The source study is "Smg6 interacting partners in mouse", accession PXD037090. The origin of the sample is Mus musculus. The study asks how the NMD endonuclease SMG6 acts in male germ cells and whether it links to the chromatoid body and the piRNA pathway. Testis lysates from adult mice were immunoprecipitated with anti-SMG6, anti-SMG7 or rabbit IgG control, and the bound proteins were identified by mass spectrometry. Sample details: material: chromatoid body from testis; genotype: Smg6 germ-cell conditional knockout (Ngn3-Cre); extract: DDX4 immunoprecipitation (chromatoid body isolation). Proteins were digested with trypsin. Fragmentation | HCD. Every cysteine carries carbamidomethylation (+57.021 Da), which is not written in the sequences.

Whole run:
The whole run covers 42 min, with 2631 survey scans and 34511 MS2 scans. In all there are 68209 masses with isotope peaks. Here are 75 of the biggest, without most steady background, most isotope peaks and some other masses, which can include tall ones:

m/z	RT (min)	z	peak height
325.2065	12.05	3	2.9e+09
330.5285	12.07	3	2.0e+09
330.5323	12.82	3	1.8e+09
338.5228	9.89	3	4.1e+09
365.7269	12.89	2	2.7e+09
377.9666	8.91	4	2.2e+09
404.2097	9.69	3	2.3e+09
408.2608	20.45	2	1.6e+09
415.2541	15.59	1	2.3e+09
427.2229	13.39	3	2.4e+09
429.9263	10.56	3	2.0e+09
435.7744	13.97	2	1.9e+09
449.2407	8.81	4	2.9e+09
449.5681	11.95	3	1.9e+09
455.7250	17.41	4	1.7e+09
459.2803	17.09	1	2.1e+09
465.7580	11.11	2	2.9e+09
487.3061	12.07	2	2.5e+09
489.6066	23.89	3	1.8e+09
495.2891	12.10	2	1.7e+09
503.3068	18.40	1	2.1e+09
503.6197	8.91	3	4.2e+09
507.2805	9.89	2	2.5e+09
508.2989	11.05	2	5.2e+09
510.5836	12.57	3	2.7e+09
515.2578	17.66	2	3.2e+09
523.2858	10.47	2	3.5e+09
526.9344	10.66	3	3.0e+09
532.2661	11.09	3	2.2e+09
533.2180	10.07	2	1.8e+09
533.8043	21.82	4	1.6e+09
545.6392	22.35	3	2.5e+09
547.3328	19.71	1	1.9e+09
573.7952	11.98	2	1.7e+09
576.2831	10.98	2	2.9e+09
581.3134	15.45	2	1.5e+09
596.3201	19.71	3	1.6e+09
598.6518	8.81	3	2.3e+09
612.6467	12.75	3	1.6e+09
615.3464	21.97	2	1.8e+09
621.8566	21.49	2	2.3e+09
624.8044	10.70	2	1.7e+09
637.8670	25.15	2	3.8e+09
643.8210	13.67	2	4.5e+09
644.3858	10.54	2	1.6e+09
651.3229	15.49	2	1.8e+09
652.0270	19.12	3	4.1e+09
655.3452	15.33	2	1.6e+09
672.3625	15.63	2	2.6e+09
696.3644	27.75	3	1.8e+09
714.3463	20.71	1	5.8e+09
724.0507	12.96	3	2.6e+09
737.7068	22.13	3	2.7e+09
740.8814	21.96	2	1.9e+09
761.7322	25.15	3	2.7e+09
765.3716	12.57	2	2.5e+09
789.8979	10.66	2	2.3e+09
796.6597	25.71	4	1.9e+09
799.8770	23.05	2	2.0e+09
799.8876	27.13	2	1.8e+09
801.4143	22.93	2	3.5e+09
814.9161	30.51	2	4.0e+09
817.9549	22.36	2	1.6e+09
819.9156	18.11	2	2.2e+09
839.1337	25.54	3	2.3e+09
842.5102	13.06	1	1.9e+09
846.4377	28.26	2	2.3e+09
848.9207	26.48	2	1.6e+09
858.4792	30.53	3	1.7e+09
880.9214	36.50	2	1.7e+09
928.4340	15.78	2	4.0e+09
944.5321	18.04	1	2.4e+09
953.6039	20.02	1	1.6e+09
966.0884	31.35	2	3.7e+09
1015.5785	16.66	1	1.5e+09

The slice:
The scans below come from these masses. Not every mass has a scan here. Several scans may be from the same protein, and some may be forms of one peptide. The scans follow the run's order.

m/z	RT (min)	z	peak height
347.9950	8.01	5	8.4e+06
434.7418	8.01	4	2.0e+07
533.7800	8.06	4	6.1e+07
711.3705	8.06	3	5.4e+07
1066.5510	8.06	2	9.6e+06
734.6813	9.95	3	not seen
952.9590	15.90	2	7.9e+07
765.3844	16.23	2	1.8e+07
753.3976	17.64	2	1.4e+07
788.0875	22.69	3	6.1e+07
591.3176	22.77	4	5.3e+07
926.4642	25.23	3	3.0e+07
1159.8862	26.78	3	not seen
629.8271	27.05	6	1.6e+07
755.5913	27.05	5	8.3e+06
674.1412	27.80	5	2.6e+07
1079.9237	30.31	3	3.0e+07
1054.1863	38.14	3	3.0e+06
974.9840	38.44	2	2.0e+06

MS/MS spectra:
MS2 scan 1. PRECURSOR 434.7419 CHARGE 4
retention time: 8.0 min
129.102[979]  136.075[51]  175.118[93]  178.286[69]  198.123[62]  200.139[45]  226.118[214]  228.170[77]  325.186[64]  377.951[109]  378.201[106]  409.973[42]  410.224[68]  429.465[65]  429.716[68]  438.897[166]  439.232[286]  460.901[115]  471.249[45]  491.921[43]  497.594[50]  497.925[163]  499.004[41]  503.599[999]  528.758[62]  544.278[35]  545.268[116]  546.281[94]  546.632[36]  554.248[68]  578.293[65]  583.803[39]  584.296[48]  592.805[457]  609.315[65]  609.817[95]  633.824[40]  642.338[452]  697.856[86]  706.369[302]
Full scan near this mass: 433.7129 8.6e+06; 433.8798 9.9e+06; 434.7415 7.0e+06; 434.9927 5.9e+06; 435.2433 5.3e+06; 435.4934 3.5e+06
Proposed peptide: VKPQVPAERDREPSK
Certainty: 90%
Protein: Ubiquitin carboxyl-terminal hydrolase 8 (Usp8, Q80U87)
Peak identities:
129.102[979](y1-H2O)  136.075[51](?)  175.118[93](?)  178.286[69](?)  198.123[62](PQ-CO internal)  200.139[45](?)  226.118[214](PQ internal)  228.170[77](b2)  325.186[64](PQV internal)  377.951[109](y13++++)  378.201[106](y13++++ M+1)  409.973[42](y14++++)  410.224[68](y14++++ M+1)  429.465[65](?)  429.716[68](?)  438.897[166](?)  439.232[286](?)  460.901[115](?)  471.249[45](y12+++)  491.921[43](?)  497.594[50](?)  497.925[163](?)  499.004[41](?)  503.599[999](y13+++)  528.758[62](?)  544.278[35](y9++)  545.268[116](?)  546.281[94](?)  546.632[36](?)  554.248[68](?)  578.293[65](?)  583.803[39](y10-H2O++)  584.296[48](y10-NH3++)  592.805[457](y10++)  609.315[65](?)  609.817[95](?)  633.824[40](y11-NH3++)  642.338[452](y11++)  697.856[86](y12-NH3++)  706.369[302](y12++)

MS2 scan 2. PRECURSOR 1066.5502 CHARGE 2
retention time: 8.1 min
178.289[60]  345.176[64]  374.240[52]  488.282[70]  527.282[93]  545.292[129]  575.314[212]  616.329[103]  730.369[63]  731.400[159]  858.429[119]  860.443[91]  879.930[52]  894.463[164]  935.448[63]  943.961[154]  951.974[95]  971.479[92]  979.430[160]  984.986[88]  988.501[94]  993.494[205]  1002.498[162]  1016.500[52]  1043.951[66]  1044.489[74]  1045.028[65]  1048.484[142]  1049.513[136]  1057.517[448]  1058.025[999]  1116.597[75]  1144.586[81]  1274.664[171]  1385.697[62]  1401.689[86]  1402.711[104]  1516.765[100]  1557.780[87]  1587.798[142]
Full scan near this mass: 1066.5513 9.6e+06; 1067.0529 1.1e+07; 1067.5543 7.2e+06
Proposed peptide: KTDTVANQGTKQEGVSNQVK
Certainty: 99%
Protein: Ribosome-binding protein 1 (Rrbp1, Q99PL5)
Peak identities:
178.289[60](?)  345.176[64](b3)  374.240[52](y3)  488.282[70](y4)  527.282[93](b5-H2O)  545.292[129](b5)  575.314[212](y5)  616.329[103](b6)  730.369[63](b7)  731.400[159](y7)  858.429[119](b8)  860.443[91](y8)  879.930[52](b17++)  894.463[164](y17++)  935.448[63](b18-NH3++)  943.961[154](b18++)  951.974[95](y18++)  971.479[92](y9-NH3)  979.430[160](?)  984.986[88](b19-NH3++)  988.501[94](y9)  993.494[205](b19++)  1002.498[162](y19++)  1016.500[52](b10)  1043.951[66](?)  1044.489[74](?)  1045.028[65](?)  1048.484[142](?)  1049.513[136](?)  1057.517[448](?)  1058.025[999](precursor-NH3++)  1116.597[75](y10)  1144.586[81](b11)  1274.664[171](y12)  1385.697[62](y13-NH3)  1401.689[86](b13)  1402.711[104](y13)  1516.765[100](y14)  1557.780[87](b15)  1587.798[142](y15)

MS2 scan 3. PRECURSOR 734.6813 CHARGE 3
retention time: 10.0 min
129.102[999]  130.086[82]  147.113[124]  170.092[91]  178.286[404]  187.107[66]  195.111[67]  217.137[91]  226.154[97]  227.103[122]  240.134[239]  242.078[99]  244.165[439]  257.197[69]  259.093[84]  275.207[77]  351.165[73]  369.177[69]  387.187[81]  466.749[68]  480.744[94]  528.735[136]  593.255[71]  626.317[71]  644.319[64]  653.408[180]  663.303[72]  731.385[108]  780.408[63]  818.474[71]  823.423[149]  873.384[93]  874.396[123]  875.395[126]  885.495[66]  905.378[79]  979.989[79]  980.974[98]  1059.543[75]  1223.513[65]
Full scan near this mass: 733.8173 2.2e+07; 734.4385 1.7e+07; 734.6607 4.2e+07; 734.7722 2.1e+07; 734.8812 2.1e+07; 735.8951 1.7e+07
Proposed peptide: LRHDVMAHVHTFGHCCPK
Certainty: 90%
Protein: Adenylosuccinate lyase (Adsl, P54822)
Peak identities:
129.102[999](y1-H2O)  130.086[82](y1-NH3)  147.113[124](y1)  170.092[91](?)  178.286[404](?)  187.107[66](?)  195.111[67](?)  217.137[91](?)  226.154[97](y2-H2O)  227.103[122](?)  240.134[239](?)  242.078[99](?)  244.165[439](y2)  257.197[69](?)  259.093[84](?)  275.207[77](?)  351.165[73](?)  369.177[69](?)  387.187[81](?)  466.749[68](?)  480.744[94](b8++)  528.735[136](?)  593.255[71](?)  626.317[71](?)  644.319[64](?)  653.408[180](?)  663.303[72](?)  731.385[108](?)  780.408[63](?)  818.474[71](?)  823.423[149](b7)  873.384[93](?)  874.396[123](?)  875.395[126](?)  885.495[66](?)  905.378[79](y7)  979.989[79](?)  980.974[98](?)  1059.543[75](b9)  1223.513[65](?)

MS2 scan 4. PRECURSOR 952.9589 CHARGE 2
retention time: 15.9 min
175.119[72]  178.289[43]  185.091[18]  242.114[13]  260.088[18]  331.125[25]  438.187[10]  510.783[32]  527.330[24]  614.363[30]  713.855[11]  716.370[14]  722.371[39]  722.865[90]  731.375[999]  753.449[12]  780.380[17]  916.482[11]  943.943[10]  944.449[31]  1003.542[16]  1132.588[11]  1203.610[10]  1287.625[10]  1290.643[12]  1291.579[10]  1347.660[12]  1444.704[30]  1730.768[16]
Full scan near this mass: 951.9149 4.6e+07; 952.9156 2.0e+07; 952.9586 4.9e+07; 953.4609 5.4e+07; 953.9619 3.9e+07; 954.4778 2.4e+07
Proposed peptide: [Acetyl]-AASGDPGSAESYRSPLAAR
Certainty: 90%
Protein: Adenylosuccinate lyase (Adsl, P54822)
Peak identities:
175.119[72](y1)  178.289[43](?)  185.091[18](b2)  242.114[13](PGS internal)  260.088[18](SGD internal)  331.125[25](ASGD internal)  438.187[10](?)  510.783[32](y9++)  527.330[24](y5)  614.363[30](y6)  713.855[11](?)  716.370[14](?)  722.371[39](y14-H2O++)  722.865[90](y14-NH3++)  731.375[999](y14++)  753.449[12](?)  780.380[17](y15-NH3++)  916.482[11](?)  943.943[10](?)  944.449[31](precursor-NH3++)  1003.542[16](?)  1132.588[11](?)  1203.610[10](y11-NH3)  1287.625[10](?)  1290.643[12](y12-NH3)  1291.579[10](?)  1347.660[12](y13-NH3)  1444.704[30](y14-NH3)  1730.768[16](?)

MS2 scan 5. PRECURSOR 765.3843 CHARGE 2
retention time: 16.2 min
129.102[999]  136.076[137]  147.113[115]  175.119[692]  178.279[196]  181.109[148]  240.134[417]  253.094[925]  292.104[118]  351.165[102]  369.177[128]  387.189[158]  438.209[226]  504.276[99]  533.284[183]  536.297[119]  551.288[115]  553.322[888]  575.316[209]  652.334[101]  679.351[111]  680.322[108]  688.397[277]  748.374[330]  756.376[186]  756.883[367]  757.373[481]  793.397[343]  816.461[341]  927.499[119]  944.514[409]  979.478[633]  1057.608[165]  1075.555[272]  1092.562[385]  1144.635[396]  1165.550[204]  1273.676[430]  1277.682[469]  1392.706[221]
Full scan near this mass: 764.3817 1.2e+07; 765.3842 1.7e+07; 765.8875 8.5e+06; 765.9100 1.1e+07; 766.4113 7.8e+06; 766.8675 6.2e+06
Proposed peptide: HDGKLWNLNNYR
Certainty: 99%
Protein: Pre-mRNA-processing-splicing factor 8 (Prpf8, Q99PV0)
Peak identities:
129.102[999](?)  136.076[137](imm. Y)  147.113[115](?)  175.119[692](y1)  178.279[196](?)  181.109[148](?)  240.134[417](?)  253.094[925](b2)  292.104[118](b3-H2O)  351.165[102](?)  369.177[128](?)  387.189[158](?)  438.209[226](b4)  504.276[99](?)  533.284[183](b5-H2O)  536.297[119](?)  551.288[115](b5)  553.322[888](?)  575.316[209](?)  652.334[101](?)  679.351[111](y5)  680.322[108](?)  688.397[277](?)  748.374[330](?)  756.376[186](precursor-H2O++)  756.883[367](?)  757.373[481](?)  793.397[343](y6)  816.461[341](?)  927.499[119](?)  944.514[409](?)  979.478[633](y7)  1057.608[165](?)  1075.555[272](?)  1092.562[385](y8)  1144.635[396](?)  1165.550[204](?)  1273.676[430](?)  1277.682[469](y10)  1392.706[221](y11)

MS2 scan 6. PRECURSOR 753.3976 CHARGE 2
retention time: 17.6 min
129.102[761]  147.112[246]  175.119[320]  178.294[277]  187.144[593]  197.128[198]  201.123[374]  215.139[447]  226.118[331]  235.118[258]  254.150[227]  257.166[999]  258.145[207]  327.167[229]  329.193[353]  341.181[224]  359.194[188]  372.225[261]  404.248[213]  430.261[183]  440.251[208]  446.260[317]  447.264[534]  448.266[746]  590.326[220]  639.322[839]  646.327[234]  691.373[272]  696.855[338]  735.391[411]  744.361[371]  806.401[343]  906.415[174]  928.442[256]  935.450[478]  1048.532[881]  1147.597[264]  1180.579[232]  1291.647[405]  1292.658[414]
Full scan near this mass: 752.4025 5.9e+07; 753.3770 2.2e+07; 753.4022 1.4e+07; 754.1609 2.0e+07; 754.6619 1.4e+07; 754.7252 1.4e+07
Proposed peptide: LTGSVLEDTWKEK
Certainty: 99%
Protein: Polyadenylate-binding protein-interacting protein 1 (Paip1, Q8VE62)
Peak identities:
129.102[761](y1-H2O)  147.112[246](y1)  175.119[320](?)  178.294[277](?)  187.144[593](a2)  197.128[198](b2-H2O)  201.123[374](?)  215.139[447](b2)  226.118[331](?)  235.118[258](?)  254.150[227](b3-H2O)  257.166[999](?)  258.145[207](y2-H2O)  327.167[229](?)  329.193[353](?)  341.181[224](b4-H2O)  359.194[188](b4)  372.225[261](?)  404.248[213](y3)  430.261[183](?)  440.251[208](b5-H2O)  446.260[317](?)  447.264[534](?)  448.266[746](?)  590.326[220](y4)  639.322[839](?)  646.327[234](y11++)  691.373[272](y5)  696.855[338](y12++)  735.391[411](?)  744.361[371](?)  806.401[343](y6)  906.415[174](?)  928.442[256](?)  935.450[478](y7)  1048.532[881](y8)  1147.597[264](y9)  1180.579[232](?)  1291.647[405](y11)  1292.658[414](y11 M+1)

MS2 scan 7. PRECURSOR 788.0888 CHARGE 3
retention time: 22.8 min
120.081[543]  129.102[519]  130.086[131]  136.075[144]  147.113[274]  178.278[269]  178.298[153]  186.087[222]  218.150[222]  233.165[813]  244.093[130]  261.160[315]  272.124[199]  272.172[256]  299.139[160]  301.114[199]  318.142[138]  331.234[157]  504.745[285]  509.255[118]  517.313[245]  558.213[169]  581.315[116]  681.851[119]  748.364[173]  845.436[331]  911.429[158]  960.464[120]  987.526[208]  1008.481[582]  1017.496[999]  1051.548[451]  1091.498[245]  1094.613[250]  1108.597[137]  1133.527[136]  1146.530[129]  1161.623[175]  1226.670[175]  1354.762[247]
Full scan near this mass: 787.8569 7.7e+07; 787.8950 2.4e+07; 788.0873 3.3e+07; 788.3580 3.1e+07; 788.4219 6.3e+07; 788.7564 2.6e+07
Proposed peptide: FLEEEVRPLLKPYGNEMAVK
Certainty: 90%
Protein: Adenylosuccinate lyase (Adsl, P54822)
Peak identities:
120.081[543](imm. F)  129.102[519](y1-H2O)  130.086[131](y1-NH3)  136.075[144](imm. Y)  147.113[274](y1)  178.278[269](?)  178.298[153](?)  186.087[222](?)  218.150[222](?)  233.165[813](a2)  244.093[130](NE internal)  261.160[315](b2)  272.124[199](?)  272.172[256](?)  299.139[160](?)  301.114[199](GNE internal)  318.142[138](PYG internal)  331.234[157](?)  504.745[285](y9++)  509.255[118](?)  517.313[245](?)  558.213[169](?)  581.315[116](?)  681.851[119](?)  748.364[173](y7)  845.436[331](?)  911.429[158](y8)  960.464[120](?)  987.526[208](?)  1008.481[582](y9)  1017.496[999](?)  1051.548[451](y18++)  1091.498[245](?)  1094.613[250](?)  1108.597[137](?)  1133.527[136](?)  1146.530[129](?)  1161.623[175](?)  1226.670[175](b10)  1354.762[247](b11)

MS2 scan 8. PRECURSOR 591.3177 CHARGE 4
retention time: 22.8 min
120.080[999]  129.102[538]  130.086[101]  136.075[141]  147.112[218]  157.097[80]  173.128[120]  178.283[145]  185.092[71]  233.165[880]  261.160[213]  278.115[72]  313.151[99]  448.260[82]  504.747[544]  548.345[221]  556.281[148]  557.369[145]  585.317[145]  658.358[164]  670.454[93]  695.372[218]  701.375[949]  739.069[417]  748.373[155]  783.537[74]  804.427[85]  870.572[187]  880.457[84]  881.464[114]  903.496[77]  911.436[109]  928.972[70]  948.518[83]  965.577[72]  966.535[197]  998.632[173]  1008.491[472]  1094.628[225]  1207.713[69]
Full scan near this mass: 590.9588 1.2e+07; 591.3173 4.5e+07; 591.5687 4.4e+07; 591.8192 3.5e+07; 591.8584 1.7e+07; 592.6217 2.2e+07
Same neutral mass as scan 7, in a different charge state and at about the same time. The peaks in common include that scan's b2, y1, y7, y8, y9 and y9++.
Proposed peptide: FLEEEVRPLLKPYGNEMAVK
Certainty: 90%
Protein: Adenylosuccinate lyase (Adsl, P54822)
Peak identities:
120.080[999](imm. F)  129.102[538](y1-H2O)  130.086[101](y1-NH3)  136.075[141](imm. Y)  147.112[218](y1)  157.097[80](?)  173.128[120](?)  178.283[145](?)  185.092[71](?)  233.165[880](a2)  261.160[213](b2)  278.115[72](?)  313.151[99](?)  448.260[82](y4)  504.747[544](y9++)  548.345[221](?)  556.281[148](?)  557.369[145](?)  585.317[145](?)  658.358[164](y17+++)  670.454[93](?)  695.372[218](?)  701.375[949](y18+++)  739.069[417](y19+++)  748.373[155](y7)  783.537[74](?)  804.427[85](?)  870.572[187](?)  880.457[84](?)  881.464[114](?)  903.496[77](?)  911.436[109](y8)  928.972[70](?)  948.518[83](?)  965.577[72](?)  966.535[197](?)  998.632[173](?)  1008.491[472](y9)  1094.628[225](?)  1207.713[69](?)
Looks chimeric with: SPGASLLPVLTK (2+, m/z 591.86): b2 185.092, b4 313.151, y5 557.369, y6 670.454, y7 783.537, y8 870.572, y10 998.632

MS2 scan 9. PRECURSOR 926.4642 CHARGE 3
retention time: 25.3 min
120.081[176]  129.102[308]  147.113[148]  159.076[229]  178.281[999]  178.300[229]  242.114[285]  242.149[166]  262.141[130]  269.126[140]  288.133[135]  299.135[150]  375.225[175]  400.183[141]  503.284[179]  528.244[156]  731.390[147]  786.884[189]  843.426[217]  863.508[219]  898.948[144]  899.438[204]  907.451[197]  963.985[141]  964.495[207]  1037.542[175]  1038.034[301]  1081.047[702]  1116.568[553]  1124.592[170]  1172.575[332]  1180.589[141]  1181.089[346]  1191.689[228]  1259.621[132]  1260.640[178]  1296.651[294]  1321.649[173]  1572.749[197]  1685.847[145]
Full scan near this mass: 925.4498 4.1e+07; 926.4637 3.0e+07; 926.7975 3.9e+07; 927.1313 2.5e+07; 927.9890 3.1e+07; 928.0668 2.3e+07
Proposed peptide: GTTGTQASFLQLFEGDHQKVEQLDK
Certainty: 99%
Protein: Adenylosuccinate lyase (Adsl, P54822)
Peak identities:
120.081[176](imm. F)  129.102[308](y1-H2O)  147.113[148](y1)  159.076[229](b2)  178.281[999](?)  178.300[229](?)  242.114[285](b3-H2O)  242.149[166](LQ internal)  262.141[130](y2)  269.126[140](?)  288.133[135](?)  299.135[150](b4-H2O)  375.225[175](y3)  400.183[141](b5-H2O)  503.284[179](y4)  528.244[156](b6-H2O)  731.390[147](y6)  786.884[189](y13++)  843.426[217](y14++)  863.508[219](?)  898.948[144](y15-NH3++)  899.438[204](?)  907.451[197](y15++)  963.985[141](y16++)  964.495[207](y16++ M+1)  1037.542[175](y17++)  1038.034[301](y17++ M+1)  1081.047[702](y18++)  1116.568[553](y19++)  1124.592[170](y9)  1172.575[332](?)  1180.589[141](y20++)  1181.089[346](y20++ M+1)  1191.689[228](?)  1259.621[132](y22++)  1260.640[178](?)  1296.651[294](y11)  1321.649[173](?)  1572.749[197](y13)  1685.847[145](y14)

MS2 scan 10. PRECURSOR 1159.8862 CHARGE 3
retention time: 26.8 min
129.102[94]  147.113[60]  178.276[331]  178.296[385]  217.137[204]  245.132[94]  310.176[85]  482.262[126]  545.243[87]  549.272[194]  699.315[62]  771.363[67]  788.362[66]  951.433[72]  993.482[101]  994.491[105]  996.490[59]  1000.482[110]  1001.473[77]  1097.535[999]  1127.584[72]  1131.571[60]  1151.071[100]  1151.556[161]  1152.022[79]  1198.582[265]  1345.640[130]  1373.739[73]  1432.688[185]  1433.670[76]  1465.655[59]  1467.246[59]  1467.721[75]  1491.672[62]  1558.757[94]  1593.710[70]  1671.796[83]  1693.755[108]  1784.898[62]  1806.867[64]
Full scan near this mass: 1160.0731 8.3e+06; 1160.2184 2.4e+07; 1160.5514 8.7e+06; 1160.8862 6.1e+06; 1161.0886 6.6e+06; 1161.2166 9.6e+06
Proposed peptide: IMADNPSWDGEKTIIITCSFTPGSCTLTAYK
Certainty: 90%
Protein: Pre-mRNA-processing-splicing factor 8 (Prpf8, Q99PV0)
Peak identities:
129.102[94](y1-H2O)  147.113[60](y1)  178.276[331](?)  178.296[385](?)  217.137[204](a2)  245.132[94](b2)  310.176[85](y2)  482.262[126](y4)  545.243[87](b5)  549.272[194](y10++)  699.315[62](?)  771.363[67](b14-NH3++)  788.362[66](?)  951.433[72](?)  993.482[101](?)  994.491[105](?)  996.490[59](?)  1000.482[110](y9)  1001.473[77](?)  1097.535[999](y10)  1127.584[72](?)  1131.571[60](y20++)  1151.071[100](?)  1151.556[161](?)  1152.022[79](?)  1198.582[265](y11)  1345.640[130](y12)  1373.739[73](?)  1432.688[185](y13)  1433.670[76](?)  1465.655[59](?)  1467.246[59](?)  1467.721[75](?)  1491.672[62](?)  1558.757[94](?)  1593.710[70](?)  1671.796[83](b15)  1693.755[108](y15)  1784.898[62](b16)  1806.867[64](y16)

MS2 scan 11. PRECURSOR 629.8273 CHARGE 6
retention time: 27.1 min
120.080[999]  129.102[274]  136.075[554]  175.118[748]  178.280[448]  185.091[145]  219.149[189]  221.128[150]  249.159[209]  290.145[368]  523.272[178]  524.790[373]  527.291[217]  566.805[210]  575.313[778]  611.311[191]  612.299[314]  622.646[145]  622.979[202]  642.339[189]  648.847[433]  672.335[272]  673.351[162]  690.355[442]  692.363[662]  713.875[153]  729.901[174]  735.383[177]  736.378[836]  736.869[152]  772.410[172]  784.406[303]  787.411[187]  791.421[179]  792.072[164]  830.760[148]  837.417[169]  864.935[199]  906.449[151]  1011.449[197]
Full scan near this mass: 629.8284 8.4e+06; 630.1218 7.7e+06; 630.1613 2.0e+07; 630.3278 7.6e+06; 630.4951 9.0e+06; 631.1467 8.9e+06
Proposed peptide: IRADAYFSPIHSQLEHLLDPSSFTGRAPQQVHR
Certainty: 90%
Protein: Adenylosuccinate lyase (Adsl, P54822)
Peak identities:
120.080[999](imm. F)  129.102[274](?)  136.075[554](imm. Y)  175.118[748](y1)  178.280[448](?)  185.091[145](SP internal)  219.149[189](?)  221.128[150](?)  249.159[209](?)  290.145[368](?)  523.272[178](y14+++)  524.790[373](y9++)  527.291[217](b5)  566.805[210](y10-NH3++)  575.313[778](y10++)  611.311[191](?)  612.299[314](?)  622.646[145](b16+++)  622.979[202](b16+++ M+1)  642.339[189](?)  648.847[433](y11++)  672.335[272](?)  673.351[162](?)  690.355[442](b6)  692.363[662](y12++)  713.875[153](?)  729.901[174](?)  735.383[177](?)  736.378[836](b19+++)  736.869[152](?)  772.410[172](?)  784.406[303](y14++)  787.411[187](?)  791.421[179](?)  792.072[164](?)  830.760[148](?)  837.417[169](b7)  864.935[199](b15++)  906.449[151](b8-H2O)  1011.449[197](?)

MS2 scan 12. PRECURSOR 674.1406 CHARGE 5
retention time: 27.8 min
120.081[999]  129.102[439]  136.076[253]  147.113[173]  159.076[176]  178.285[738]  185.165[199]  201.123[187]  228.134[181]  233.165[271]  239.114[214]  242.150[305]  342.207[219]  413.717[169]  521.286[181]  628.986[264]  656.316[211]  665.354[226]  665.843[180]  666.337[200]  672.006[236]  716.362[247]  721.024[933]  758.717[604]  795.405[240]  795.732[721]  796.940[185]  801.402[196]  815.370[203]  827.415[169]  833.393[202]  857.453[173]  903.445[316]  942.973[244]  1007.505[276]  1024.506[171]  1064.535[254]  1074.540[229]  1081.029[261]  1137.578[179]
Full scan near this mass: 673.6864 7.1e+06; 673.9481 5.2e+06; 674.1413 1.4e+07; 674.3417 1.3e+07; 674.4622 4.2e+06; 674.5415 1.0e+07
Proposed peptide: GTTGTQASFLQLFEGDHQKVEQLDKMVTEK as its M+1 isotope
Certainty: 60%
Protein: Adenylosuccinate lyase (Adsl, P54822), if the peptide is right
Peak identities:
120.081[999](imm. F)  129.102[439](y1-H2O)  136.076[253](?)  147.113[173](y1)  159.076[176](b2)  178.285[738](?)  185.165[199](?)  201.123[187](VT internal)  228.134[181](?)  233.165[271](?)  239.114[214](?)  242.150[305](LQ internal)  342.207[219](?)  413.717[169](?)  521.286[181](?)  628.986[264](y16+++)  656.316[211](?)  665.354[226](?)  665.843[180](?)  666.337[200](?)  672.006[236](y17+++)  716.362[247](?)  721.024[933](y18+++)  758.717[604](y19+++)  795.405[240](?)  795.732[721](?)  796.940[185](?)  801.402[196](y20+++)  815.370[203](?)  827.415[169](?)  833.393[202](?)  857.453[173](?)  903.445[316](?)  942.973[244](y16++)  1007.505[276](y17++)  1024.506[171](?)  1064.535[254](b20-H2O++)  1074.540[229](?)  1081.029[261](y18++)  1137.578[179](y19++)

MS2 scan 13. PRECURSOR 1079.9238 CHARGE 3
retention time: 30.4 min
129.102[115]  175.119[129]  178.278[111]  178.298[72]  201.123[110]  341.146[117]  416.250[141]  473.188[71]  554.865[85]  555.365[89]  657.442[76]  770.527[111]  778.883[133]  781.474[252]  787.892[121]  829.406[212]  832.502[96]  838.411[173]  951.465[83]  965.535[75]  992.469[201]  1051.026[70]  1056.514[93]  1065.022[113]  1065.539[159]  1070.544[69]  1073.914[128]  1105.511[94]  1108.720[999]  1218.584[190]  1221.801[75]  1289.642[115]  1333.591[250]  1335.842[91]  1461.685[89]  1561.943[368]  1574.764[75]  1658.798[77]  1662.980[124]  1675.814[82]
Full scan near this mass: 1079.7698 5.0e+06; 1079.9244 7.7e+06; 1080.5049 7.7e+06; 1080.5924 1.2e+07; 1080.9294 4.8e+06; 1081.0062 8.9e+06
Proposed peptide: LCNYLSHHLTISPQSGNFRQLLLQRLK as its M+1 isotope
Certainty: 60%
Protein: a variant or close relative of Polyadenylate-binding protein-interacting protein 1 (Paip1, Q8VE62), if the peptide is right
Peak identities:
129.102[115](y1-H2O)  175.119[129](?)  178.278[111](?)  178.298[72](?)  201.123[110](?)  341.146[117](?)  416.250[141](?)  473.188[71](?)  554.865[85](?)  555.365[89](?)  657.442[76](y5)  770.527[111](y6)  778.883[133](?)  781.474[252](?)  787.892[121](?)  829.406[212](?)  832.502[96](?)  838.411[173](?)  951.465[83](?)  965.535[75](?)  992.469[201](?)  1051.026[70](?)  1056.514[93](?)  1065.022[113](?)  1065.539[159](?)  1070.544[69](?)  1073.914[128](precursor-NH3+++)  1105.511[94](?)  1108.720[999](?)  1218.584[190](?)  1221.801[75](?)  1289.642[115](?)  1333.591[250](?)  1335.842[91](?)  1461.685[89](?)  1561.943[368](?)  1574.764[75](?)  1658.798[77](?)  1662.980[124](?)  1675.814[82](?)

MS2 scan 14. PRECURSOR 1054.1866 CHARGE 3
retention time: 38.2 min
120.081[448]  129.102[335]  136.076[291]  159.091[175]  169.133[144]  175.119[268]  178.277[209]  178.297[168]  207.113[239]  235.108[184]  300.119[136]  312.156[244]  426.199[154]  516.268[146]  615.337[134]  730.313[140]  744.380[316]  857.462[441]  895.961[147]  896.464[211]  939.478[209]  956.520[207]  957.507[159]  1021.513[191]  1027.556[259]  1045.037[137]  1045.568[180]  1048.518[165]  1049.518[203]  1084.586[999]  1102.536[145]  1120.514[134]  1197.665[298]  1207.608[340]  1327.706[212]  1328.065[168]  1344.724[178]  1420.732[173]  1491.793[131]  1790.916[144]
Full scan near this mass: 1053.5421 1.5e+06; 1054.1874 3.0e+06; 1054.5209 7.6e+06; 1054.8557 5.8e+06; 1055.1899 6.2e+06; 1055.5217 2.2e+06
Proposed peptide: SFSPVDNPIYYSPSDFFIGAVIEVFGHR
Certainty: 99%
Protein: EF-hand domain-containing protein 1 (Efhc1, Q9D9T8)
Peak identities:
120.081[448](imm. F)  129.102[335](?)  136.076[291](imm. Y)  159.091[175](?)  169.133[144](?)  175.119[268](y1)  178.277[209](?)  178.297[168](?)  207.113[239](a2)  235.108[184](b2)  300.119[136](PSD internal)  312.156[244](PVD internal)  426.199[154](PVDN internal)  516.268[146](y4)  615.337[134](y5)  730.313[140](b7-NH3)  744.380[316](y6)  857.462[441](y7)  895.961[147](y16++)  896.464[211](y16++ M+1)  939.478[209](y17++)  956.520[207](y8)  957.507[159](?)  1021.513[191](?)  1027.556[259](y9)  1045.037[137](?)  1045.568[180](?)  1048.518[165](precursor-NH3+++)  1049.518[203](?)  1084.586[999](y10)  1102.536[145](y19++)  1120.514[134](b10)  1197.665[298](y11)  1207.608[340](y21++)  1327.706[212](y12-NH3)  1328.065[168](?)  1344.724[178](y12)  1420.732[173](?)  1491.793[131](y13)  1790.916[144](y16)

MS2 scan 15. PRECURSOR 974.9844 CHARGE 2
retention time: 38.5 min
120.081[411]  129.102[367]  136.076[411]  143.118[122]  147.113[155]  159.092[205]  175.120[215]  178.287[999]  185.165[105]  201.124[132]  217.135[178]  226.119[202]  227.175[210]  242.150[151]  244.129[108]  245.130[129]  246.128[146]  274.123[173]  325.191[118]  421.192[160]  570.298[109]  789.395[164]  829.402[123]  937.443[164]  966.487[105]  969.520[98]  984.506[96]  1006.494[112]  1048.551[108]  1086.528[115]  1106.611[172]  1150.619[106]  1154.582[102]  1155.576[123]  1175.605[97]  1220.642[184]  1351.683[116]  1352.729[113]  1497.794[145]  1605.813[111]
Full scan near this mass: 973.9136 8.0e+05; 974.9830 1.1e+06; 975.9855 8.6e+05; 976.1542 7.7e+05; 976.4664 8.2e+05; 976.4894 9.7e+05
Proposed peptide: [Gln->pyro-Glu]-QELPFMATENIIMAMVK
Certainty: 90%
Protein: Adenylosuccinate lyase (Adsl, P54822)
Peak identities:
120.081[411](imm. F)  129.102[367](y1-H2O)  136.076[411](?)  143.118[122](?)  147.113[155](y1)  159.092[205](?)  175.120[215](?)  178.287[999](?)  185.165[105](?)  201.124[132](?)  217.135[178](?)  226.119[202](?)  227.175[210](?)  242.150[151](?)  244.129[108](?)  245.130[129](?)  246.128[146](?)  274.123[173](?)  325.191[118](?)  421.192[160](?)  570.298[109](?)  789.395[164](y14-H2O++)  829.402[123](?)  937.443[164](?)  966.487[105](precursor-NH3++)  969.520[98](?)  984.506[96](?)  1006.494[112](?)  1048.551[108](y9)  1086.528[115](?)  1106.611[172](?)  1150.619[106](?)  1154.582[102](?)  1155.576[123](?)  1175.605[97](?)  1220.642[184](y11)  1351.683[116](y12)  1352.729[113](?)  1497.794[145](?)  1605.813[111](?)

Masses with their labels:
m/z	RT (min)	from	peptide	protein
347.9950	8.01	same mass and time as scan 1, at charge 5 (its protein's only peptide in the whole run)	VKPQVPAERDREPSK	Usp8 (rests on one peptide)
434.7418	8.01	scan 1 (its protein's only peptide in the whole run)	VKPQVPAERDREPSK	Usp8 (rests on one peptide)
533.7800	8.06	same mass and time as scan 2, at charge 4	KTDTVANQGTKQEGVSNQVK	Rrbp1
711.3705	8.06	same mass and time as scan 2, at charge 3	KTDTVANQGTKQEGVSNQVK	Rrbp1
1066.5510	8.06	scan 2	KTDTVANQGTKQEGVSNQVK	Rrbp1
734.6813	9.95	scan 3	LRHDVMAHVHTFGHCCPK	Adsl
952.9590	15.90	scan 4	[Acetyl]-AASGDPGSAESYRSPLAAR	Adsl
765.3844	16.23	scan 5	HDGKLWNLNNYR	Prpf8
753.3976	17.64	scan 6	LTGSVLEDTWKEK	Paip1
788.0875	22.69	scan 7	FLEEEVRPLLKPYGNEMAVK	Adsl
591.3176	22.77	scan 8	FLEEEVRPLLKPYGNEMAVK	Adsl
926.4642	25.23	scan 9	GTTGTQASFLQLFEGDHQKVEQLDK	Adsl
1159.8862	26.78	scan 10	IMADNPSWDGEKTIIITCSFTPGSCTLTAYK	Prpf8
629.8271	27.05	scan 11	IRADAYFSPIHSQLEHLLDPSSFTGRAPQQVHR	Adsl
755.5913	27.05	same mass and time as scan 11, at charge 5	IRADAYFSPIHSQLEHLLDPSSFTGRAPQQVHR	Adsl
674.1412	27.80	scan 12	GTTGTQASFLQLFEGDHQKVEQLDKMVTEK as its M+1 isotope (uncertain)	Adsl, if the peptide is right
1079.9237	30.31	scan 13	LCNYLSHHLTISPQSGNFRQLLLQRLK as its M+1 isotope (uncertain)	a variant or close relative of Paip1, if the peptide is right
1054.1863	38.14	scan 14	SFSPVDNPIYYSPSDFFIGAVIEVFGHR	Efhc1
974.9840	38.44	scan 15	[Gln->pyro-Glu]-QELPFMATENIIMAMVK	Adsl

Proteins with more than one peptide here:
- Scans 3, 4, 7, 8, 9, 11 and 15: 6 peptides of Adenylosuccinate lyase (Adsl, P54822). These scans cover residues 2-20, 84-101, 200-224, 375-391 and 427-479 of its 484 residues. Scan 12 may belong here too.
- Scans 5 and 10: 2 peptides of Pre-mRNA-processing-splicing factor 8 (Prpf8, Q99PV0). These scans cover residues 1460-1471 and 2199-2229 of its 2335 residues.